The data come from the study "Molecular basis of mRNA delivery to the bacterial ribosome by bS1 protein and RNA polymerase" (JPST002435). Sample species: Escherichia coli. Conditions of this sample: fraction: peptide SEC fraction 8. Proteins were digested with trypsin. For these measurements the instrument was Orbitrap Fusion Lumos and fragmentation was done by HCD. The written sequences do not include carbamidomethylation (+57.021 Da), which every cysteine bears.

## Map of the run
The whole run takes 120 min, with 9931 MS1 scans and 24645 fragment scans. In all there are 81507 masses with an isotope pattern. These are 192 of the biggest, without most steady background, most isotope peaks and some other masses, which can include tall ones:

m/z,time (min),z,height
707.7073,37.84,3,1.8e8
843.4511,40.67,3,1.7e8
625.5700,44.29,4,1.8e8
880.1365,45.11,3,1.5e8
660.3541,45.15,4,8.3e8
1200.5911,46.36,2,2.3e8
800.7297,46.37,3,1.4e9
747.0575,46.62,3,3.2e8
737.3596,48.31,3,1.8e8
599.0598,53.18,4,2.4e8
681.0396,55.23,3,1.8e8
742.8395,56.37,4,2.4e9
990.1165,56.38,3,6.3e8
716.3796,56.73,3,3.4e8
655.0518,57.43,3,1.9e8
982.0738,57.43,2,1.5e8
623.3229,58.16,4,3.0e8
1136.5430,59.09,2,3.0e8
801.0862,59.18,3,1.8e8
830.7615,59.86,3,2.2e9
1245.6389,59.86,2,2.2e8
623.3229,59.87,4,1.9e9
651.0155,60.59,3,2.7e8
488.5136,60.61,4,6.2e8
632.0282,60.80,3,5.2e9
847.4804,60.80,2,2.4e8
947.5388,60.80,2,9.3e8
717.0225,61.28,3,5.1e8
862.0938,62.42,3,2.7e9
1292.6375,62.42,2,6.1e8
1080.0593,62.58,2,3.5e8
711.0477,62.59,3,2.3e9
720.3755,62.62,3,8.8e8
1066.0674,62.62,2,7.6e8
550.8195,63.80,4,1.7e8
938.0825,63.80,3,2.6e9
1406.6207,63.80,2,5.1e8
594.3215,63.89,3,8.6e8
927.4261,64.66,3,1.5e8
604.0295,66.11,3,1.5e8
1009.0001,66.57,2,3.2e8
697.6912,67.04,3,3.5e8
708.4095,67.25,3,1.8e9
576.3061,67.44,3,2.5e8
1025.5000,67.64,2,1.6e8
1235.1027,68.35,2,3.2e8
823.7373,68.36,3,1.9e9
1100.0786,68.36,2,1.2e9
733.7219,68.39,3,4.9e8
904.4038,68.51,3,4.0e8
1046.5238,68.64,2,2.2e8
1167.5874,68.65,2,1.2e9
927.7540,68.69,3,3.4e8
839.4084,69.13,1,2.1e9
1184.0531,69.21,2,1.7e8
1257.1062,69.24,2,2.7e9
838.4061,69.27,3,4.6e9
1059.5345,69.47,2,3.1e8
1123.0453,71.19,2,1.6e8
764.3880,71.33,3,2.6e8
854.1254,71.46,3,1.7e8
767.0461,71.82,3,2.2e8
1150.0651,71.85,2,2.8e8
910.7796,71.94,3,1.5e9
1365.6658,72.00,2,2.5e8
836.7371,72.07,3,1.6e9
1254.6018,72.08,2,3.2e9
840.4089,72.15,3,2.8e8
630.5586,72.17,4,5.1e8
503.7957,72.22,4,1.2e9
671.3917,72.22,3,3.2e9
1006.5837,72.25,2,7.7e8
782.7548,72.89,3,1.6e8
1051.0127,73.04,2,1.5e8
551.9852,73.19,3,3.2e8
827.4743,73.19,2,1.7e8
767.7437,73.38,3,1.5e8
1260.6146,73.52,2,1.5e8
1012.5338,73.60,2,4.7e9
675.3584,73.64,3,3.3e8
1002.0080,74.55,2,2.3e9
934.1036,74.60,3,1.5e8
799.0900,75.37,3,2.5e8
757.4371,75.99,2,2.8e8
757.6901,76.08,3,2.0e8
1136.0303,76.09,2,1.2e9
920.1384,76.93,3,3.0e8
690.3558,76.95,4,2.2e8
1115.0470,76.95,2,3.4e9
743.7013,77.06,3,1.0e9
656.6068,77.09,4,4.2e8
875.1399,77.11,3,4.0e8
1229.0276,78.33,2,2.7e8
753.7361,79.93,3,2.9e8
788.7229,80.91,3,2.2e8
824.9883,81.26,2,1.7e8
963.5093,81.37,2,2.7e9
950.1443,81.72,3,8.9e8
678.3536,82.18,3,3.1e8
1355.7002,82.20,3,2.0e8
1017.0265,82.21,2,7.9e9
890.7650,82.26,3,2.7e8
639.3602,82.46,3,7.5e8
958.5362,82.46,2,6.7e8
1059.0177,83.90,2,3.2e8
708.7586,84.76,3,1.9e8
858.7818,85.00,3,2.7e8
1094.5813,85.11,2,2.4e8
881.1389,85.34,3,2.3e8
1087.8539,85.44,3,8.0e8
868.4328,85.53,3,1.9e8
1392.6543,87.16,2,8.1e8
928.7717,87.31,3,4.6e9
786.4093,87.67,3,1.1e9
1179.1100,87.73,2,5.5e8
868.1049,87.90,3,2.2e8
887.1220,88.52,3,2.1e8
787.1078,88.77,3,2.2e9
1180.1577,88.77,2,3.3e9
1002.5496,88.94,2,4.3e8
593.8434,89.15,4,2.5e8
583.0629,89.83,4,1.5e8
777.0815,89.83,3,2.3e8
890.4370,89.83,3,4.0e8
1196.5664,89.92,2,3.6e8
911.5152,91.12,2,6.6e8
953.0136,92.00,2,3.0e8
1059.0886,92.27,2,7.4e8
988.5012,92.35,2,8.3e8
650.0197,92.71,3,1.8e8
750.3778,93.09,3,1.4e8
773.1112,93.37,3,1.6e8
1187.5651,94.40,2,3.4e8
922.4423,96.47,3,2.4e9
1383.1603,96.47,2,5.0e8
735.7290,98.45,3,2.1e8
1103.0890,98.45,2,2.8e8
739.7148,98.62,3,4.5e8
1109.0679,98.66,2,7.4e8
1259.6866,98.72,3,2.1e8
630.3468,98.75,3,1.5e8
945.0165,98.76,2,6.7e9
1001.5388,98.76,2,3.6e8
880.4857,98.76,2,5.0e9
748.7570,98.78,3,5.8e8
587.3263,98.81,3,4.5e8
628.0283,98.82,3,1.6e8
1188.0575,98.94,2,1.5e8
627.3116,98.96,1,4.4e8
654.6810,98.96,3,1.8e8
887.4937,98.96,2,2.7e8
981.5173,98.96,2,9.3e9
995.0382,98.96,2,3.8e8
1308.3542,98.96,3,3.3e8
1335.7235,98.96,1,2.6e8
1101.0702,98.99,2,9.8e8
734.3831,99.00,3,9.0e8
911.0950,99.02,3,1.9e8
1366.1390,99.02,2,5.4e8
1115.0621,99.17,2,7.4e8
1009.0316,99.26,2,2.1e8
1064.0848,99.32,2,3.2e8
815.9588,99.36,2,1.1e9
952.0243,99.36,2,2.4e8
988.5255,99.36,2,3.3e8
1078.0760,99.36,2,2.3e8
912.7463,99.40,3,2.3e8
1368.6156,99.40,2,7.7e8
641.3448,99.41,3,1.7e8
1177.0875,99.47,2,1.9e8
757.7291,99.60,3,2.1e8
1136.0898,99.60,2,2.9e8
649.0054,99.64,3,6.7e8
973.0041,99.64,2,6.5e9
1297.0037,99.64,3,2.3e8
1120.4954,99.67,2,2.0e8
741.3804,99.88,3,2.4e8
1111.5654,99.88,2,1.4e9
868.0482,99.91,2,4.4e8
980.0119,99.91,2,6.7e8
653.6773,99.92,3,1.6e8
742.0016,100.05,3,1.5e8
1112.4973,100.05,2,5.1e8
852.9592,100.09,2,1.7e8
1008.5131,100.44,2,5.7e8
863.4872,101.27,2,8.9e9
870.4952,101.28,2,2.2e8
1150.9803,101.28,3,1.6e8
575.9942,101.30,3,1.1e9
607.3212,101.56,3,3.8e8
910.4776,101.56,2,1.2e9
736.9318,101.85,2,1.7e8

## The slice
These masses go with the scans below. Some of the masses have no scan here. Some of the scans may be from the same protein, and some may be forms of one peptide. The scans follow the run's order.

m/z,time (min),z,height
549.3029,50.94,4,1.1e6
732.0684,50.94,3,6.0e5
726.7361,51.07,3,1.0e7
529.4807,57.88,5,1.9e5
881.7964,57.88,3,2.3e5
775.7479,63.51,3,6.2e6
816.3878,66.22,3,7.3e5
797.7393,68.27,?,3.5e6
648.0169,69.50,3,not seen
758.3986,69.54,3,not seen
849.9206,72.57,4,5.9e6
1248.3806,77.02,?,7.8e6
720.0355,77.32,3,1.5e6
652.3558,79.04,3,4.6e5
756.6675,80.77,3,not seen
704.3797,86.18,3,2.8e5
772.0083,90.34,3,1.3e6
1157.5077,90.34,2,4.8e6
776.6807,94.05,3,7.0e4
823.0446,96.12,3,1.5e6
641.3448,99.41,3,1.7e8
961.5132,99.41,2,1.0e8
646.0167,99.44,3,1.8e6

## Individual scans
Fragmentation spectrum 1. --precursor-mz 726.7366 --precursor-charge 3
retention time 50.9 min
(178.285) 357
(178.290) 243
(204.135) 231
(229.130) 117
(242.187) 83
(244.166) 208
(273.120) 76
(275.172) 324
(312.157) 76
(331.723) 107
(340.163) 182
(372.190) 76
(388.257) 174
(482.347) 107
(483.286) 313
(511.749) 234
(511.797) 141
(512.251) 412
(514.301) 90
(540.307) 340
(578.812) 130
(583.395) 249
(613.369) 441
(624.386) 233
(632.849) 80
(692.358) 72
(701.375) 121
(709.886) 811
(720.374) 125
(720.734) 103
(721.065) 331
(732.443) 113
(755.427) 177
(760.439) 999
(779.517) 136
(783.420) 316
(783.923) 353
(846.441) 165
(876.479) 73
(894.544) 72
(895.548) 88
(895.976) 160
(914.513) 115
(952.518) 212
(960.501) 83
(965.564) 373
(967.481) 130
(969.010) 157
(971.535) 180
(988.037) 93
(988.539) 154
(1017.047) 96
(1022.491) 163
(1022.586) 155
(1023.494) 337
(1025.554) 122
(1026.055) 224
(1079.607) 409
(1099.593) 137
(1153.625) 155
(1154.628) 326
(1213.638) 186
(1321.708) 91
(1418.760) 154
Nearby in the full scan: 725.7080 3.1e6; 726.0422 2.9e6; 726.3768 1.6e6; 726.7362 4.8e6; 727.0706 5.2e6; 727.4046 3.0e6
Assigned peaks: {"204.135": "y2+", "242.187": "b2+", "244.166": "y5++", "273.120": "internal NSA", "275.172": "y3+", "340.163": "internal PGGQ", "372.190": "internal NSAV", "388.257": "y4+", "483.286": "y9++", "511.797": "y10++", "514.301": "b5+", "540.307": "y11++", "578.812": "b12++", "613.369": "b6+", "624.386": "y6+", "632.849": "y13++", "701.375": "y15-NH3++", "709.886": "y15++", "720.734": "p-H2O+++", "721.065": "p-NH3+++", "732.443": "a7+", "755.427": "y7+", "760.439": "b7+", "783.420": "y16++", "783.923": "y16++ M+1", "846.441": "b17++", "895.976": "b18++", "914.513": "b9+", "952.518": "b19++", "960.501": "y20-NH3++", "965.564": "y9+", "969.010": "y20++", "971.535": "b10+", "988.037": "b20++", "988.539": "b20++ M+1", "1017.047": "y21-NH3++", "1022.586": "y10+", "1025.554": "y21++", "1026.055": "y21++ M+1", "1079.607": "y11+", "1099.593": "b11+", "1213.638": "b13+", "1321.708": "y14+", "1418.760": "y15+"}
Best hit: KLNSAVFPGGQGGPLMHVIAGK (high, 99%)
Source protein: Serine hydroxymethyltransferase (glyA, Q8XA55)
Probably mixed in: RLVITPVDGSDPYEEM(+15.99)IPK [z=3] - b4+ 482.347, b5+ 583.395, b7+ 779.517, b8+ 894.544, y8+ 1022.491, b11+ 1153.625

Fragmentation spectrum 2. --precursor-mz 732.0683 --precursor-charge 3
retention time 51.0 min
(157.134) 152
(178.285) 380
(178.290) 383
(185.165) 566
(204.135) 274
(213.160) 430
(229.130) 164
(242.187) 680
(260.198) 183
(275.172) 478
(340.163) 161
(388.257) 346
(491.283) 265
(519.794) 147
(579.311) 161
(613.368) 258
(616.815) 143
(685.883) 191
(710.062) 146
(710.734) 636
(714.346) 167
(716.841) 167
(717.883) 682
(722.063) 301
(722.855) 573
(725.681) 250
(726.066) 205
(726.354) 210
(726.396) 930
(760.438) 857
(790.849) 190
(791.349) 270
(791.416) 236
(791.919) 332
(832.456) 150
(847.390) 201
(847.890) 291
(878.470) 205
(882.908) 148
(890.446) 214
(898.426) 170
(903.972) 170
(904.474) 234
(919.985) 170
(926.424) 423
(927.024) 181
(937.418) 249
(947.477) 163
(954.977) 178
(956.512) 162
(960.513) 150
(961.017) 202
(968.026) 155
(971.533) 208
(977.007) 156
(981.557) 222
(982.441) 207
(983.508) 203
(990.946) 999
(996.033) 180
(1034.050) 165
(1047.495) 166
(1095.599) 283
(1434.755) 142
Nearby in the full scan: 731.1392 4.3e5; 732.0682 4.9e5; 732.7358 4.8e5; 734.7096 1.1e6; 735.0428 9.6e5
Relative to scan 1, this peptide measures about 16.00 Da heavier. The peaks in common include scan 1's b2+, b6+, b7+, b10+, y2+, y3+ and y4+. Moved by the same mass, divided by the ion's charge: that scan's b18++ to 903.972, b19++ to 960.513, b20++ to 996.033, y9+ to 981.557, y9++ to 491.283.
Assigned peaks: {"204.135": "y2+", "242.187": "b2+", "275.172": "y3+", "340.163": "internal PGGQ", "388.257": "y4+", "491.283": "y9++", "519.794": "y10++", "613.368": "b6+", "685.883": "y15-CH4SO++", "710.734": "p-CH4SO+++", "717.883": "y15++", "726.066": "p-H2O+++", "726.396": "p-NH3+++", "760.438": "b7+", "791.416": "y16++", "791.919": "y16++ M+1", "903.972": "b18++", "904.474": "b18++ M+1", "919.985": "y19++", "960.513": "b19++", "961.017": "b19++ M+1", "971.533": "b10+", "977.007": "y20++", "981.557": "y9+", "996.033": "b20++", "1095.599": "y11+", "1434.755": "y15+"}
Best hit: KLNSAVFPGGQGGPLM(+15.99)HVIAGK (high, 99%)
Source protein: Serine hydroxymethyltransferase (glyA, Q8XA55)

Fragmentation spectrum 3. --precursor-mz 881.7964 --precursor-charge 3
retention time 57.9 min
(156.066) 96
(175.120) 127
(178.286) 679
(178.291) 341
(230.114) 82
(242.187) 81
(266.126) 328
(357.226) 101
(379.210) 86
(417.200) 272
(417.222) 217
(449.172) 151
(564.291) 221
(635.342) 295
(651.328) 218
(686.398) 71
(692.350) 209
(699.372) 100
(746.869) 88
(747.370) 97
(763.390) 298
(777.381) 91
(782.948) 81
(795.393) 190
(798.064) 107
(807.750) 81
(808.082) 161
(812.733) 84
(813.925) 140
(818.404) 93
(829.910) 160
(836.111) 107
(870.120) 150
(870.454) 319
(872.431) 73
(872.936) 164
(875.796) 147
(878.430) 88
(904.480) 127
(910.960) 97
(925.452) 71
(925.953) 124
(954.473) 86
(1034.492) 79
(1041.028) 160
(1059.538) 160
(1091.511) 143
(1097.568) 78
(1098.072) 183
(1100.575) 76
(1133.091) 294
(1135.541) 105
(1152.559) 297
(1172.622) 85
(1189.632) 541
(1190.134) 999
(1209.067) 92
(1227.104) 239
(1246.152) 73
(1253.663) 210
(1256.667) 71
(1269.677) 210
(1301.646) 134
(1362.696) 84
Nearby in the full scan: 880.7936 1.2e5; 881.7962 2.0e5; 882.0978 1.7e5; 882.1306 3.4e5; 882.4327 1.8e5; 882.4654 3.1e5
Assigned peaks: {"175.120": "y1+", "266.126": "b2+", "379.210": "b3+", "836.111": "y21+++", "875.796": "p-H2O+++", "904.480": "y14++", "1041.028": "y17++", "1097.568": "y18++", "1098.072": "y18++ M+1", "1133.091": "y19++", "1189.632": "y20++", "1190.134": "y20++ M+1", "1253.663": "y21++"}
Best hit: HQLALTGDEDRLELEWHQALLR (fairly high, 90%)
Source protein: Aspartate--ammonia ligase (asnA, P00963)

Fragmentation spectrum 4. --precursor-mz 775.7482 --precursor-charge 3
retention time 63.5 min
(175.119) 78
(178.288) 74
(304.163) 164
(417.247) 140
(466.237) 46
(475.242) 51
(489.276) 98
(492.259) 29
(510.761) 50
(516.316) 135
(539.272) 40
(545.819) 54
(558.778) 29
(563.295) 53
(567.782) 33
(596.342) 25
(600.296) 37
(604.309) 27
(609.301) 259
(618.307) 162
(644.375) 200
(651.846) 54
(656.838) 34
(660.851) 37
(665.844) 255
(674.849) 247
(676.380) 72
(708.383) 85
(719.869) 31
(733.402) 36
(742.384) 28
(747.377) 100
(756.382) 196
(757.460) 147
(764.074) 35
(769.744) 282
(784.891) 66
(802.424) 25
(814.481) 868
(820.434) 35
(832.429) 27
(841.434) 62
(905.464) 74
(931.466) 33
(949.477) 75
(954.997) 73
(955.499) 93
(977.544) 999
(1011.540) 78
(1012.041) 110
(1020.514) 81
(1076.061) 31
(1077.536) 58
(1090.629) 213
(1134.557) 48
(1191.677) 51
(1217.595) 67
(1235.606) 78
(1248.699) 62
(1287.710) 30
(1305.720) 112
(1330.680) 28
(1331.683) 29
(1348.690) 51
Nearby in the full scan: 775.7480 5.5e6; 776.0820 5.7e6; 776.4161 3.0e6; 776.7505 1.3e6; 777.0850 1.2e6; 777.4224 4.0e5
Assigned peaks: {"175.119": "y1+", "304.163": "y2+", "417.247": "y3+", "466.237": "b10-H2O++", "475.242": "b10++", "489.276": "y8++", "492.259": "b5+", "510.761": "b11++", "516.316": "y4+", "539.272": "b12++", "545.819": "y9++", "558.778": "b13-H2O++", "563.295": "b6+", "567.782": "b13++", "596.342": "y10++", "609.301": "b14-H2O++", "618.307": "b14++", "644.375": "y5+", "665.844": "b15-H2O++", "674.849": "b15++", "676.380": "b7+", "733.402": "b8+", "747.377": "b16-H2O++", "756.382": "b16++", "757.460": "y6+", "769.744": "p-H2O+++", "784.891": "b17++", "802.424": "b9-H2O+", "814.481": "y7+", "820.434": "b9+", "832.429": "b18-H2O++", "841.434": "b18++", "905.464": "b19++", "931.466": "b10-H2O+", "949.477": "b10+", "954.997": "b20++", "955.499": "b20++ M+1", "977.544": "y8+", "1011.540": "b21++", "1012.041": "b21++ M+1", "1020.514": "b11+", "1076.061": "b22++", "1077.536": "b12+", "1090.629": "y9+", "1134.557": "b13+", "1191.677": "y10+", "1217.595": "b14-H2O+", "1235.606": "b14+", "1248.699": "y11+", "1287.710": "y12-H2O+", "1305.720": "y12+", "1330.680": "b15-H2O+", "1331.683": "b15-H2O+ M+1", "1348.690": "b15+"}
Best hit: SPHVAALGSEAGGTLYGLQVLER (high, 99%)
Source protein: Bifunctional chorismate mutase/prephenate dehydratase (pheA, P0A9J9)

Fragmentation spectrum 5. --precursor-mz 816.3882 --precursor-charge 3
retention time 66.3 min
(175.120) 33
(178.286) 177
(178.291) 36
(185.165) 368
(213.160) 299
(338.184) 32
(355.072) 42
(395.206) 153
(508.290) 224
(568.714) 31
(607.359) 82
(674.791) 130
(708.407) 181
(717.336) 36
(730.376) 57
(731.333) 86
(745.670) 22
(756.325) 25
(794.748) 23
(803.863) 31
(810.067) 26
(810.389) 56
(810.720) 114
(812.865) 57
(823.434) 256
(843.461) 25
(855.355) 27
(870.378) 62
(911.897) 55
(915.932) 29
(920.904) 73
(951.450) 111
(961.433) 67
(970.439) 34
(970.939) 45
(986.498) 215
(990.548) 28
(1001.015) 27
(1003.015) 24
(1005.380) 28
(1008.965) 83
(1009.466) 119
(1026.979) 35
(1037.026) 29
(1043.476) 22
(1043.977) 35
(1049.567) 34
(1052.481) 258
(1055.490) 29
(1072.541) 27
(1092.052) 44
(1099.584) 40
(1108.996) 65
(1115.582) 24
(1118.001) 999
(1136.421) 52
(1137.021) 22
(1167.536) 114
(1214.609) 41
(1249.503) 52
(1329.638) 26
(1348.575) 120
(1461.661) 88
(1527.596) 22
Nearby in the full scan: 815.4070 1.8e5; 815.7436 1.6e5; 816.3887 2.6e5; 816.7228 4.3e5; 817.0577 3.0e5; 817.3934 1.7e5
Assigned peaks: {"175.120": "y1+", "185.165": "a2+", "213.160": "b2+", "338.184": "y2+", "395.206": "y3+", "508.290": "y4+", "607.359": "y5+", "674.791": "b12++", "708.407": "y6+", "731.333": "b13++", "745.670": "y19+++", "803.863": "b14-H2O++", "810.389": "p-H2O+++", "810.720": "p-NH3+++", "812.865": "b14++", "823.434": "y7+", "870.378": "b15++", "911.897": "b16-H2O++", "915.932": "y15++", "920.904": "b16++", "951.450": "y16++", "961.433": "b17-H2O++", "970.439": "b17++", "970.939": "b17++ M+1", "986.498": "y8+", "1008.965": "y17++", "1009.466": "y17++ M+1", "1026.979": "b18++", "1043.476": "y18-H2O++", "1043.977": "y18-NH3++", "1052.481": "y18++", "1055.490": "b19++", "1099.584": "y9+", "1108.996": "y19-H2O++", "1118.001": "y19++", "1137.021": "b20++", "1167.536": "y20++", "1214.609": "y10+", "1329.638": "y11+", "1348.575": "b12+", "1461.661": "b13+"}
Best hit: IVMSDAERTDDDLYDTVIGYR (high, 99%)
Source protein: Esterase FrsA (frsA, P04335)

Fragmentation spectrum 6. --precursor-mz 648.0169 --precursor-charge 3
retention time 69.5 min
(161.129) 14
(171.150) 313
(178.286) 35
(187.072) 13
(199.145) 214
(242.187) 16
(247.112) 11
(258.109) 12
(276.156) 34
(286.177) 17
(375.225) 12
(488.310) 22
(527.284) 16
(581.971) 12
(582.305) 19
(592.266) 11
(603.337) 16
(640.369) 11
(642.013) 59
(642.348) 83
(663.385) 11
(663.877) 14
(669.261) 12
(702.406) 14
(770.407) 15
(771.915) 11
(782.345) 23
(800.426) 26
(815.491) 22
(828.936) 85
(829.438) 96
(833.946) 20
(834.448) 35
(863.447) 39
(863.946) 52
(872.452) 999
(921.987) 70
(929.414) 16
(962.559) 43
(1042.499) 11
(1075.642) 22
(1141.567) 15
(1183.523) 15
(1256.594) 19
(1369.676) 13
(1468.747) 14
Assigned peaks: -
Best hit: no reliable match

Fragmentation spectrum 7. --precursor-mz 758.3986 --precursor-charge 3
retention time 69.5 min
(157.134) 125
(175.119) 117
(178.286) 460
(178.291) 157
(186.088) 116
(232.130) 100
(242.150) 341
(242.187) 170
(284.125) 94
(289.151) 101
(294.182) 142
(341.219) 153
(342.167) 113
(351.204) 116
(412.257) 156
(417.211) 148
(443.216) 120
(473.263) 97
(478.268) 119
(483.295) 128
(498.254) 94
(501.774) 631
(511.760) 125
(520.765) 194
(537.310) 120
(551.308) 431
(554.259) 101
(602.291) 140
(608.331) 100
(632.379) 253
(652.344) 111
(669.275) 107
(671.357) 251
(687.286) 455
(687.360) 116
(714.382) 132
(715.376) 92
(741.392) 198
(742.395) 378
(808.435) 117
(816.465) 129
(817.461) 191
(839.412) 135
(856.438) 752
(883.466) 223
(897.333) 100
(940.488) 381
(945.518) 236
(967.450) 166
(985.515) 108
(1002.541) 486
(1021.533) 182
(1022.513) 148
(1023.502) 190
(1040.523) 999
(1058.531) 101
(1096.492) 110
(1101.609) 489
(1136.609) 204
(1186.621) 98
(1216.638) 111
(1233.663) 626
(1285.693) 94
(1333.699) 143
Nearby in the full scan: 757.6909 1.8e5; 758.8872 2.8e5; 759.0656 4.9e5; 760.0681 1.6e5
Assigned peaks: {"186.088": "internal AN", "232.130": "y2+", "242.150": "b2+", "289.151": "y3+", "294.182": "internal PPV", "341.219": "b3+", "351.204": "internal PPVG", "412.257": "b4+", "417.211": "y4+", "478.268": "internal PSPPV", "483.295": "b5+", "602.291": "y6+", "671.357": "b7+", "715.376": "y7+", "742.395": "b8+", "839.412": "b9-NH3+", "856.438": "b9+", "883.466": "y9+", "940.488": "y10+", "1022.513": "b11-H2O+", "1023.502": "b11-NH3+", "1040.523": "b11+", "1136.609": "y12+", "1233.663": "y13+", "1333.699": "b14+"}
Best hit: LQVAAGMANPSPPVGPALGQQGVN (high, 99%)
Source protein: Large ribosomal subunit protein uL11 (rplK, P0A7J9)

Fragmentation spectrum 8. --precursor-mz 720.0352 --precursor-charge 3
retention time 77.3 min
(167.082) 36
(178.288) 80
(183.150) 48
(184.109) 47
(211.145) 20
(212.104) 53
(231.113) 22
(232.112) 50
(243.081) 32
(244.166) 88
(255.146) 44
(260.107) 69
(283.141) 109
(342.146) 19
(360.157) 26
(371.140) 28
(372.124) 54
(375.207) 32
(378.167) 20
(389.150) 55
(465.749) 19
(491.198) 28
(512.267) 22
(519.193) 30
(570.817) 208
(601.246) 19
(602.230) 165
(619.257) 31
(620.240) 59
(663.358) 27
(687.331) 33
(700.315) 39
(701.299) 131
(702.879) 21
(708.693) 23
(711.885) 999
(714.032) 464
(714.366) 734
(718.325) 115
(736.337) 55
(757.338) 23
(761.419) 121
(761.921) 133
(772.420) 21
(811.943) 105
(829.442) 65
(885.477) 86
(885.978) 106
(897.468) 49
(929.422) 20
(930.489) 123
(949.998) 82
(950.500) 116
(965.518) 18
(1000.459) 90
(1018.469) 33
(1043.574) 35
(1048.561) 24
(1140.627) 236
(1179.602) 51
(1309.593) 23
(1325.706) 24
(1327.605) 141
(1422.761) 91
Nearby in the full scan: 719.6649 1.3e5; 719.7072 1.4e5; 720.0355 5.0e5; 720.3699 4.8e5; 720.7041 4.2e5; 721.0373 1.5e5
Assigned peaks: {"183.150": "internal PI-CO", "211.145": "internal PI", "212.104": "internal PGG", "232.112": "a2+", "243.081": "b2-NH3+", "244.166": "y2+", "260.107": "b2+", "283.141": "internal PGGA", "360.157": "internal EFT-H2O", "371.140": "b3-H2O+", "372.124": "b3-NH3+", "375.207": "y3+", "378.167": "internal EFT", "389.150": "b3+", "465.749": "y8++", "512.267": "y4+", "519.193": "b4-NH3+", "570.817": "y10++", "619.257": "b5-H2O+", "620.240": "b5-NH3+", "663.358": "y13++", "702.879": "y14-H2O++", "711.885": "y14++", "714.032": "p-H2O+++", "714.366": "p-NH3+++", "718.325": "b6-H2O+", "736.337": "b6+", "761.419": "y15++", "761.921": "y15++ M+1", "772.420": "y6+", "811.943": "y16++", "829.442": "y7+", "885.477": "y17++", "885.978": "y17++ M+1", "929.422": "b9-H2O+", "930.489": "y8+", "949.998": "y18++", "950.500": "y18++ M+1", "1000.459": "b10-H2O+", "1018.469": "b10+", "1043.574": "y9+", "1140.627": "y10+", "1325.706": "y13+", "1422.761": "y14+"}
Best hit: QMEFTVPGGAPITGFLHMPK (high, 99%)
Source protein: Esterase FrsA (frsA, P04335)

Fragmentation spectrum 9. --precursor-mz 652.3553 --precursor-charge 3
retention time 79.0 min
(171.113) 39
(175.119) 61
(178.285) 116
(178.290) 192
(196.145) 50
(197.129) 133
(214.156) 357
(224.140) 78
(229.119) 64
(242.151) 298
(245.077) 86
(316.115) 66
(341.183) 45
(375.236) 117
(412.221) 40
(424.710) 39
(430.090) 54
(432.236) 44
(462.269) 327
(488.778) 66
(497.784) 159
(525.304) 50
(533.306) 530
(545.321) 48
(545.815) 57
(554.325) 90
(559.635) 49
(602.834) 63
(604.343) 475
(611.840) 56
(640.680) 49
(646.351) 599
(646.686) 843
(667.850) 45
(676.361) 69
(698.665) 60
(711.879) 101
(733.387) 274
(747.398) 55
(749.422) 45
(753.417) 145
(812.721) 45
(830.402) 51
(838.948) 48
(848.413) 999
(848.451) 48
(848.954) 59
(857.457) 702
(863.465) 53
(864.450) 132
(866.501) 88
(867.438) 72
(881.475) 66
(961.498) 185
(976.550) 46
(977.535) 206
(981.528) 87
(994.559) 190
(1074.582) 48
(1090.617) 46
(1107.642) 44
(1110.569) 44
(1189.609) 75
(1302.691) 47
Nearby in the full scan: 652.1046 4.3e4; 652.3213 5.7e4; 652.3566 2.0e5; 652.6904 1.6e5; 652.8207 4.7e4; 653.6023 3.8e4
Assigned peaks: {"175.119": "y1+", "214.156": "a2+", "224.140": "b2-H2O+", "229.119": "internal ID", "242.151": "b2+", "245.077": "internal DE", "316.115": "internal DEA", "341.183": "internal PDK", "375.236": "y3+", "412.221": "internal PDKA", "424.710": "y8++", "432.236": "b8-H2O++", "462.269": "y4+", "488.778": "b9-H2O++", "497.784": "b9++", "525.304": "internal PDKAI", "533.306": "y5+", "545.321": "b10-H2O++", "545.815": "b10-NH3++", "554.325": "b10++", "602.834": "b11-H2O++", "604.343": "y6+", "611.840": "b11++", "646.351": "p-H2O+++", "646.686": "p-NH3+++", "667.850": "b12-NH3++", "676.361": "b12++", "711.879": "b13++", "733.387": "y7+", "747.398": "b14++", "749.422": "b7-NH3+", "830.402": "y8-H2O+", "848.413": "y8+", "848.451": "y16-H2O++", "848.954": "y16-H2O++ M+1", "857.457": "y16++", "863.465": "b8-H2O+", "864.450": "b8-NH3+", "881.475": "b8+", "961.498": "y9+", "976.550": "b9-H2O+", "977.535": "b9-NH3+", "994.559": "b9+", "1074.582": "y10+", "1090.617": "b10-NH3+", "1107.642": "b10+", "1189.609": "y11+", "1302.691": "y12+"}
Best hit: QLPDKAIDLIDEAASSIR (high, 99%)
Source protein: Chaperone protein ClpB (clpB, P63285)

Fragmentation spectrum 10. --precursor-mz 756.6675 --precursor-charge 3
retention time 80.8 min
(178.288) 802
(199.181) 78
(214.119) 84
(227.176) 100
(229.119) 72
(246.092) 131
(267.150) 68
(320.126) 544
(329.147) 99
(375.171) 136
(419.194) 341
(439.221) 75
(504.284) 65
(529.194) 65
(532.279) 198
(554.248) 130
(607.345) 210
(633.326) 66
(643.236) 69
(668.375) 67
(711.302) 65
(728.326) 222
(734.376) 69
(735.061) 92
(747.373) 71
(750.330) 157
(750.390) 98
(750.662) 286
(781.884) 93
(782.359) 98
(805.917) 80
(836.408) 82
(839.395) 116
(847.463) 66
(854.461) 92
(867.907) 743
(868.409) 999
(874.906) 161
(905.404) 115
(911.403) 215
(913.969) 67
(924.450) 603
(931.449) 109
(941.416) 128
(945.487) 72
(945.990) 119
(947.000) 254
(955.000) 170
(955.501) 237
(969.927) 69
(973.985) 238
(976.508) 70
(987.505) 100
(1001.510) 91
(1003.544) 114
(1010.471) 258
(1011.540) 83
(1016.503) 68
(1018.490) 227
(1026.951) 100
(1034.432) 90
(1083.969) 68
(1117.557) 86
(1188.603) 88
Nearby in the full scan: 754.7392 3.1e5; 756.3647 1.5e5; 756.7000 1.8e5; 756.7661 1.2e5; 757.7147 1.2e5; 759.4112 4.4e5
Assigned peaks: {"750.390": "y7+", "750.662": "p-H2O+++", "1083.969": "y20++"}
Best hit: TSQNSVYGYGVCSDPANAYSK (low, 55%)
Source protein: Ferrichrome outer membrane transporter/phage receptor (fhuA, P06971), if the peptide is right

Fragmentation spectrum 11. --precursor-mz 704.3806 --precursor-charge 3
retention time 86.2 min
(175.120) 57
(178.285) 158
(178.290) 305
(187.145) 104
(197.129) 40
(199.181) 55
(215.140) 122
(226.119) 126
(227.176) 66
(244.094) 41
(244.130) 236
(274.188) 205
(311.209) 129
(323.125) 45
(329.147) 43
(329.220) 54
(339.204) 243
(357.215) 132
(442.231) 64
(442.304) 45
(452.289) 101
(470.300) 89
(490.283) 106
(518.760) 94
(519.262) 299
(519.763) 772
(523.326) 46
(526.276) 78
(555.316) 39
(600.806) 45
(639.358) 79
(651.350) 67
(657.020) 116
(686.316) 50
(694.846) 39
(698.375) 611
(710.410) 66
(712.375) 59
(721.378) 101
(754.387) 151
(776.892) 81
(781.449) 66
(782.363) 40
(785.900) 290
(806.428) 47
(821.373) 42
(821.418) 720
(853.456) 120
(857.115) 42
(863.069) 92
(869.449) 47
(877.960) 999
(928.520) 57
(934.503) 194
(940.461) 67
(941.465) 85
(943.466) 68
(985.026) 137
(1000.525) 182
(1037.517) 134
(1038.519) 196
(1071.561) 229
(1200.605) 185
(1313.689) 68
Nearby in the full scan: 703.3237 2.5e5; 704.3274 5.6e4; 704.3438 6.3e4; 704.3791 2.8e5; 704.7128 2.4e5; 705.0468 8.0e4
Assigned peaks: {"175.120": "y1+", "187.145": "internal TI-CO", "197.129": "internal TI-H2O", "199.181": "internal IL-CO", "215.140": "internal TI", "226.119": "b3-H2O+", "227.176": "internal IL", "244.130": "b3+", "274.188": "y2+", "329.147": "internal AEQ", "329.220": "a4+", "339.204": "b4-H2O+", "357.215": "b4+", "442.231": "internal LAEQ", "442.304": "a5+", "452.289": "b5-H2O+", "470.300": "b5+", "523.326": "b6-H2O+", "526.276": "y4+", "600.806": "y10++", "639.358": "y5+", "657.020": "y17+++", "698.375": "p-H2O+++", "712.375": "y12-H2O++", "721.378": "y12++", "754.387": "y6+", "776.892": "y13-H2O++", "785.900": "y13++", "821.418": "y14++", "853.456": "y7+", "869.449": "y15-NH3++", "877.960": "y15++", "934.503": "y16++", "985.026": "y17++", "1000.525": "y8+", "1071.561": "y9+", "1200.605": "y10+", "1313.689": "y11+"}
Best hit: AATILAEQLEAFVDLHDVR (medium, 75%)

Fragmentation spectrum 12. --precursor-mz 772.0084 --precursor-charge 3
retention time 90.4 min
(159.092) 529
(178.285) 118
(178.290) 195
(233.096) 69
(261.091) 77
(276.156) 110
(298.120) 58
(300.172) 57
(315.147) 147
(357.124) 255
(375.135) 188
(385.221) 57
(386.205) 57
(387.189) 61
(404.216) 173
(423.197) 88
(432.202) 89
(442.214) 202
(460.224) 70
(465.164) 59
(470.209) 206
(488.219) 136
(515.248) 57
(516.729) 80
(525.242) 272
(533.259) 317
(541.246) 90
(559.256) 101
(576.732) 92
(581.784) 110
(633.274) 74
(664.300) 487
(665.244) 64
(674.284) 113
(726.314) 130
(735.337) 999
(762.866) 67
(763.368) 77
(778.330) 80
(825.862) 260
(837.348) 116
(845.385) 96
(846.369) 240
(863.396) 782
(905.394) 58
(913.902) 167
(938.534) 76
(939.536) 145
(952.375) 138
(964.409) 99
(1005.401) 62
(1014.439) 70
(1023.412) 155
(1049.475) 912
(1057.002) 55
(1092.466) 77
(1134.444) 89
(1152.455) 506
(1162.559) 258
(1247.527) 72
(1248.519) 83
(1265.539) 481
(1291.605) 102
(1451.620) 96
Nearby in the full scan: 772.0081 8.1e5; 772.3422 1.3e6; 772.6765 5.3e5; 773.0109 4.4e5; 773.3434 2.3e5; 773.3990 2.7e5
Assigned peaks: {"159.092": "W immonium", "233.096": "a2+", "261.091": "b2+", "276.156": "y2+", "300.172": "internal LW", "315.147": "internal WQ", "357.124": "b3-H2O+", "375.135": "b3+", "386.205": "y3-H2O+", "387.189": "y3-NH3+", "404.216": "y3+", "423.197": "y7-H2O++", "432.202": "y7++", "460.224": "a4+", "465.164": "internal ADYD", "470.209": "b4-H2O+", "488.219": "b4+", "515.248": "y4-H2O+", "516.729": "y8-NH3++", "525.242": "y8++", "533.259": "y4+", "541.246": "b5-H2O+", "559.256": "b5+", "581.784": "y9++", "664.300": "y5+", "674.284": "b6+", "735.337": "y6+", "837.348": "b7+", "845.385": "y7-H2O+", "846.369": "y7-NH3+", "863.396": "y7+", "905.394": "y15-NH3++", "913.902": "y15++", "952.375": "b8+", "1005.401": "b9-H2O+", "1023.412": "b9+", "1049.475": "y8+", "1134.444": "b10-H2O+", "1152.455": "b10+", "1162.559": "y9+", "1247.527": "b11-H2O+", "1248.519": "b11-NH3+", "1265.539": "b11+", "1291.605": "y10+", "1451.620": "b12+"}
Best hit: EMNIADYDAELWQAMEQEK (high, 99%)
Source protein: Serine hydroxymethyltransferase (glyA, Q8XA55)

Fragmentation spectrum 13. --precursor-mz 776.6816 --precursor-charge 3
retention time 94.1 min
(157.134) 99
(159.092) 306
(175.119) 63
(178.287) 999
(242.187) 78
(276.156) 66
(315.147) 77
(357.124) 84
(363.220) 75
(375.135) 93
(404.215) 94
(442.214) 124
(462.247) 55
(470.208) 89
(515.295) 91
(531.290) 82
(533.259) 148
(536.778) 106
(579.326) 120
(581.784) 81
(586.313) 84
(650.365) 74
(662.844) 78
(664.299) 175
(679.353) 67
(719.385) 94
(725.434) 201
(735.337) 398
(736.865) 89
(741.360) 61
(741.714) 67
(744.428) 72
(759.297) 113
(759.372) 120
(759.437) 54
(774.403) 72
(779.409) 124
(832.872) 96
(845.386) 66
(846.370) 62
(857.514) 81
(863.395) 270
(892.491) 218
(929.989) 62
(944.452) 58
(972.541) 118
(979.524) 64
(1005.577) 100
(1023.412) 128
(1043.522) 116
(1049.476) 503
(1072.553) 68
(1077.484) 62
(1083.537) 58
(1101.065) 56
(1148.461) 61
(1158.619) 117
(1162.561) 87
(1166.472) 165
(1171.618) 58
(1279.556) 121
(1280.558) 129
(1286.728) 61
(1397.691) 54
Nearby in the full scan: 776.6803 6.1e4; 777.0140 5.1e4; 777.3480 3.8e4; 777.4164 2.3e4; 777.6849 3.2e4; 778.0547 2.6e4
Against scan 12, this peptide measures about 14.02 Da heavier. The peaks in common include scan 12's y3+, y4+, y5+, y6+, y7+, y8+, y9+ and y9++. Moved by the same mass: that scan's b10+ to 1166.472, b11+ to 1279.556.
Assigned peaks: {"159.092": "W immonium", "276.156": "y2+", "357.124": "b3-H2O+", "375.135": "b3+", "404.215": "y3+", "470.208": "b4-H2O+", "533.259": "y4+", "581.784": "y9++", "664.299": "y5+", "735.337": "y6+", "845.386": "y7-H2O+", "846.370": "y7-NH3+", "863.395": "y7+", "1023.412": "b9+", "1049.476": "y8+", "1148.461": "b10-H2O+", "1162.561": "y9+", "1166.472": "b10+", "1279.556": "b11+", "1280.558": "b11+ M+1"}
Best hit: EMNIADYDAE(+14.02)LWQAMEQEK (medium, 80%)
Source protein: Serine hydroxymethyltransferase (glyA, Q8XA55), if the peptide is right

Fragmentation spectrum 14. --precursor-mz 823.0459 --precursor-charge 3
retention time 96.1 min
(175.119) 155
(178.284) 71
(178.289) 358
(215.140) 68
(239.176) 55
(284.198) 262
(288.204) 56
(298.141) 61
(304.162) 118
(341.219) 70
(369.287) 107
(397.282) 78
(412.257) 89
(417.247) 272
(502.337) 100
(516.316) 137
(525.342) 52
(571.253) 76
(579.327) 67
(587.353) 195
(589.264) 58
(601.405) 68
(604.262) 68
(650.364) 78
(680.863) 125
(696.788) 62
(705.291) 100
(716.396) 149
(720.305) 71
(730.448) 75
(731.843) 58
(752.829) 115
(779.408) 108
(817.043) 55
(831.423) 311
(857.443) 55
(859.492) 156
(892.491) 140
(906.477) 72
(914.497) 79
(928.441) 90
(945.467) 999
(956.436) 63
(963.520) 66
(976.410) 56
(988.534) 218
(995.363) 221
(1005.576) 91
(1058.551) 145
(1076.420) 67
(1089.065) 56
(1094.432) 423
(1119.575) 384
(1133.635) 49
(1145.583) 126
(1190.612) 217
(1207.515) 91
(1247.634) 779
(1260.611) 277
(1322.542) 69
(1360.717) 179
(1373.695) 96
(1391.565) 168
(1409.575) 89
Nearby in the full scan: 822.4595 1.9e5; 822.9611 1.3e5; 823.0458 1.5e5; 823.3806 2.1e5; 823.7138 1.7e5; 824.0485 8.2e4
Assigned peaks: {"175.119": "y1+", "215.140": "a2+", "284.198": "internal AVI", "304.162": "y2+", "417.247": "y3+", "516.316": "y4+", "571.253": "b5-H2O+", "587.353": "y5+", "589.264": "b5+", "716.396": "y6+", "720.305": "b6+", "817.043": "p-H2O+++", "831.423": "y7+", "928.441": "y8-NH3+", "945.467": "y8+", "995.363": "b8+", "1058.551": "y9+", "1076.420": "b9-H2O+", "1094.432": "b9+", "1145.583": "y10+", "1207.515": "b10+", "1260.611": "y11+", "1322.542": "b11+", "1373.695": "y12+", "1391.565": "b12-H2O+", "1409.575": "b12+"}
Best hit: ELAGW(+31.99)MCDVLDSINDEAVIER (fairly high, 85%)
Source protein: Serine hydroxymethyltransferase (glyA, Q8XA55)

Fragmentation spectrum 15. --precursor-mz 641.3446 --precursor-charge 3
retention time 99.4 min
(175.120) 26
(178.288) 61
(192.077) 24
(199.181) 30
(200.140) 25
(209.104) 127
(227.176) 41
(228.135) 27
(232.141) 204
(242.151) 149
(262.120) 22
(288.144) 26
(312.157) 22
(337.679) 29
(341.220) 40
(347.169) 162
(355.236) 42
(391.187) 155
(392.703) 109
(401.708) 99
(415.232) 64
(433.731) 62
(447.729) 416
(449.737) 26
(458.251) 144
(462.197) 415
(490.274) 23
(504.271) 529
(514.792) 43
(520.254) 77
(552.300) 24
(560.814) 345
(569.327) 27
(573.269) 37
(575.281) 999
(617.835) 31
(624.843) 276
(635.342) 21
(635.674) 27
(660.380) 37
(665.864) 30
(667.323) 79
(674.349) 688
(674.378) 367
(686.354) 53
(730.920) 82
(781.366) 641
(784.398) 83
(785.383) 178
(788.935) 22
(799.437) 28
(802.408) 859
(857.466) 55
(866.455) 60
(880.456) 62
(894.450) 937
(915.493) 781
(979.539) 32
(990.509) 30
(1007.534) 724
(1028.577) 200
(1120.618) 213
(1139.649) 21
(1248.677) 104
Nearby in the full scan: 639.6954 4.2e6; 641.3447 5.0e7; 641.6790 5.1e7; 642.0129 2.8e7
Assigned peaks: {"175.120": "y1+", "199.181": "internal IL-CO", "200.140": "internal NI-CO", "209.104": "b2+", "227.176": "internal IL", "228.135": "internal NI", "232.141": "y2+", "242.151": "internal LQ", "262.120": "internal FN", "288.144": "y5++", "312.157": "internal PDV", "337.679": "y6++", "341.220": "internal NIL", "347.169": "y3+", "355.236": "internal LLQ", "391.187": "b7++", "392.703": "y7-H2O++", "401.708": "y7++", "447.729": "b8++", "449.737": "y8-NH3++", "458.251": "y8++", "462.197": "y4+", "504.271": "b9++", "514.792": "y9++", "520.254": "b5+", "552.300": "b10-NH3++", "560.814": "b10++", "573.269": "internal PDVFN", "575.281": "y5+", "624.843": "b11++", "635.342": "p-H2O+++", "635.674": "p-NH3+++", "665.864": "b12-NH3++", "667.323": "b6+", "674.349": "y6+", "674.378": "b12++", "686.354": "internal PDVFNI", "730.920": "b13++", "781.366": "b7+", "784.398": "y7-H2O+", "785.383": "y7-NH3+", "802.408": "y7+", "857.466": "y15++", "866.455": "a8+", "894.450": "b8+", "915.493": "y8+", "979.539": "a9+", "990.509": "b9-NH3+", "1007.534": "b9+", "1028.577": "y9+", "1120.618": "b10+", "1248.677": "b11+"}
Best hit: AHPDVFNILLQVLDDGR (high, 99%)
Source protein: Chaperone protein ClpB (clpB, P63285)

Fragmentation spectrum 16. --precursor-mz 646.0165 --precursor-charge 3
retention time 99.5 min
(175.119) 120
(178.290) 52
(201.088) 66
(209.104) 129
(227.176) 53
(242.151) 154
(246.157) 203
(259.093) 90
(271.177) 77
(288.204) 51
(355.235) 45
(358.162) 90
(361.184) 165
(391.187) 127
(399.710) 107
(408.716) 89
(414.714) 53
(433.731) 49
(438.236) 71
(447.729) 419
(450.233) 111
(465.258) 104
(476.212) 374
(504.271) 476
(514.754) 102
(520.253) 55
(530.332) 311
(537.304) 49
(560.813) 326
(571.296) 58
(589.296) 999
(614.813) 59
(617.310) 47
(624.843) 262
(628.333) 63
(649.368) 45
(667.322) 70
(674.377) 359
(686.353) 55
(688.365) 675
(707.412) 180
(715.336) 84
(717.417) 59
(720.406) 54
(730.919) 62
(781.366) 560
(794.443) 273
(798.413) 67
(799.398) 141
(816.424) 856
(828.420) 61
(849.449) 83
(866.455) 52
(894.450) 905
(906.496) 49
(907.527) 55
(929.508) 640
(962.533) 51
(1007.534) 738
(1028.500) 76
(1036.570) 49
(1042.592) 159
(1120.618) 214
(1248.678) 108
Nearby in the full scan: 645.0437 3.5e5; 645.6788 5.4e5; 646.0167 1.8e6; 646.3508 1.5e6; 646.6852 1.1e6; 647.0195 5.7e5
Compared with scan 15, the neutral mass is about 14.02 Da heavier. The peaks in common include scan 15's b9++, b10+, b10++, b11+, b11++, b12++, b13++ and y1+. Shifted by that mass: that scan's y3+ to 361.184, y4+ to 476.212, y5+ to 589.296, y6+ to 688.365, y7+ to 816.424.
Assigned peaks: {"175.119": "y1+", "209.104": "b2+", "227.176": "internal IL", "242.151": "internal LQ", "355.235": "internal LLQ", "358.162": "internal LDD(+14.02)", "361.184": "y3+", "391.187": "b7++", "399.710": "y7-H2O++", "408.716": "y7++", "447.729": "b8++", "465.258": "y8++", "476.212": "y4+", "504.271": "b9++", "520.253": "b5+", "560.813": "b10++", "589.296": "y5+", "624.843": "b11++", "667.322": "b6+", "674.377": "b12++", "686.353": "internal PDVFNI", "688.365": "y6+", "730.919": "b13++", "781.366": "b7+", "798.413": "y7-H2O+", "799.398": "y7-NH3+", "816.424": "y7+", "866.455": "a8+", "894.450": "b8+", "929.508": "y8+", "1007.534": "b9+", "1042.592": "y9+", "1120.618": "b10+", "1248.678": "b11+"}
Best hit: AHPDVFNILLQVLDD(+14.02)GR (medium, 65%); or AHPDVFNILLQVLDDGR(+14.02) (very low, 15%)
The doubt is over which residue is modified.
Source protein: Chaperone protein ClpB (clpB, P63285), if the peptide is right

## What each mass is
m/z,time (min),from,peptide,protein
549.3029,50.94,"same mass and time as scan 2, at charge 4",KLNSAVFPGGQGGPLM(+15.99)HVIAGK,glyA
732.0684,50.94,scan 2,KLNSAVFPGGQGGPLM(+15.99)HVIAGK,glyA
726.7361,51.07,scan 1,KLNSAVFPGGQGGPLMHVIAGK,glyA
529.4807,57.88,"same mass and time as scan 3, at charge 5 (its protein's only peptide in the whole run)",HQLALTGDEDRLELEWHQALLR,asnA (rests on one peptide)
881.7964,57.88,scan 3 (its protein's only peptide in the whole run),HQLALTGDEDRLELEWHQALLR,asnA (rests on one peptide)
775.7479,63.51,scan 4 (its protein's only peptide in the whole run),SPHVAALGSEAGGTLYGLQVLER,pheA (rests on one peptide)
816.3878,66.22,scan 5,IVMSDAERTDDDLYDTVIGYR,frsA
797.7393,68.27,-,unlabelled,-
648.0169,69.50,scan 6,unlabelled,-
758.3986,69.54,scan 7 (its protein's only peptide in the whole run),LQVAAGMANPSPPVGPALGQQGVN,rplK (rests on one peptide)
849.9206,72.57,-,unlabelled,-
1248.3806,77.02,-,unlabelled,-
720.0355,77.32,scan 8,QMEFTVPGGAPITGFLHMPK,frsA
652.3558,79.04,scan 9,QLPDKAIDLIDEAASSIR,clpB
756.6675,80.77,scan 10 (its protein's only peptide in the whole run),TSQNSVYGYGVCSDPANAYSK (uncertain),"fhuA, if the peptide is right (rests on one peptide)"
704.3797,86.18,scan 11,AATILAEQLEAFVDLHDVR (uncertain),-
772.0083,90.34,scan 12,EMNIADYDAELWQAMEQEK,glyA
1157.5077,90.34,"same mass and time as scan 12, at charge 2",EMNIADYDAELWQAMEQEK,glyA
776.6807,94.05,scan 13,EMNIADYDAE(+14.02)LWQAMEQEK (uncertain),"glyA, if the peptide is right"
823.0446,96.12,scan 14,ELAGW(+31.99)MCDVLDSINDEAVIER,glyA
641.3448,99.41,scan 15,AHPDVFNILLQVLDDGR,clpB
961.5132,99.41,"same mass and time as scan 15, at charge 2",AHPDVFNILLQVLDDGR,clpB
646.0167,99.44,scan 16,AHPDVFNILLQVLDD(+14.02)GR (uncertain),"clpB, if the peptide is right"

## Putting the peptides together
- Scans 1, 2, 12 and 14: 3 peptides of Serine hydroxymethyltransferase (glyA, Q8XA55). These scans cover residues 5-23, 251-272 and 381-401 of its 417 residues. Scan 13 may belong here too.
- Scans 5 and 8: 2 peptides of Esterase FrsA (frsA, P04335). These scans cover residues 73-93 and 170-189 of its 414 residues.
- Scans 9 and 15: 2 peptides of Chaperone protein ClpB (clpB, P63285). These scans cover residues 385-402 and 682-698 of its 857 residues. Scan 16 may belong here too.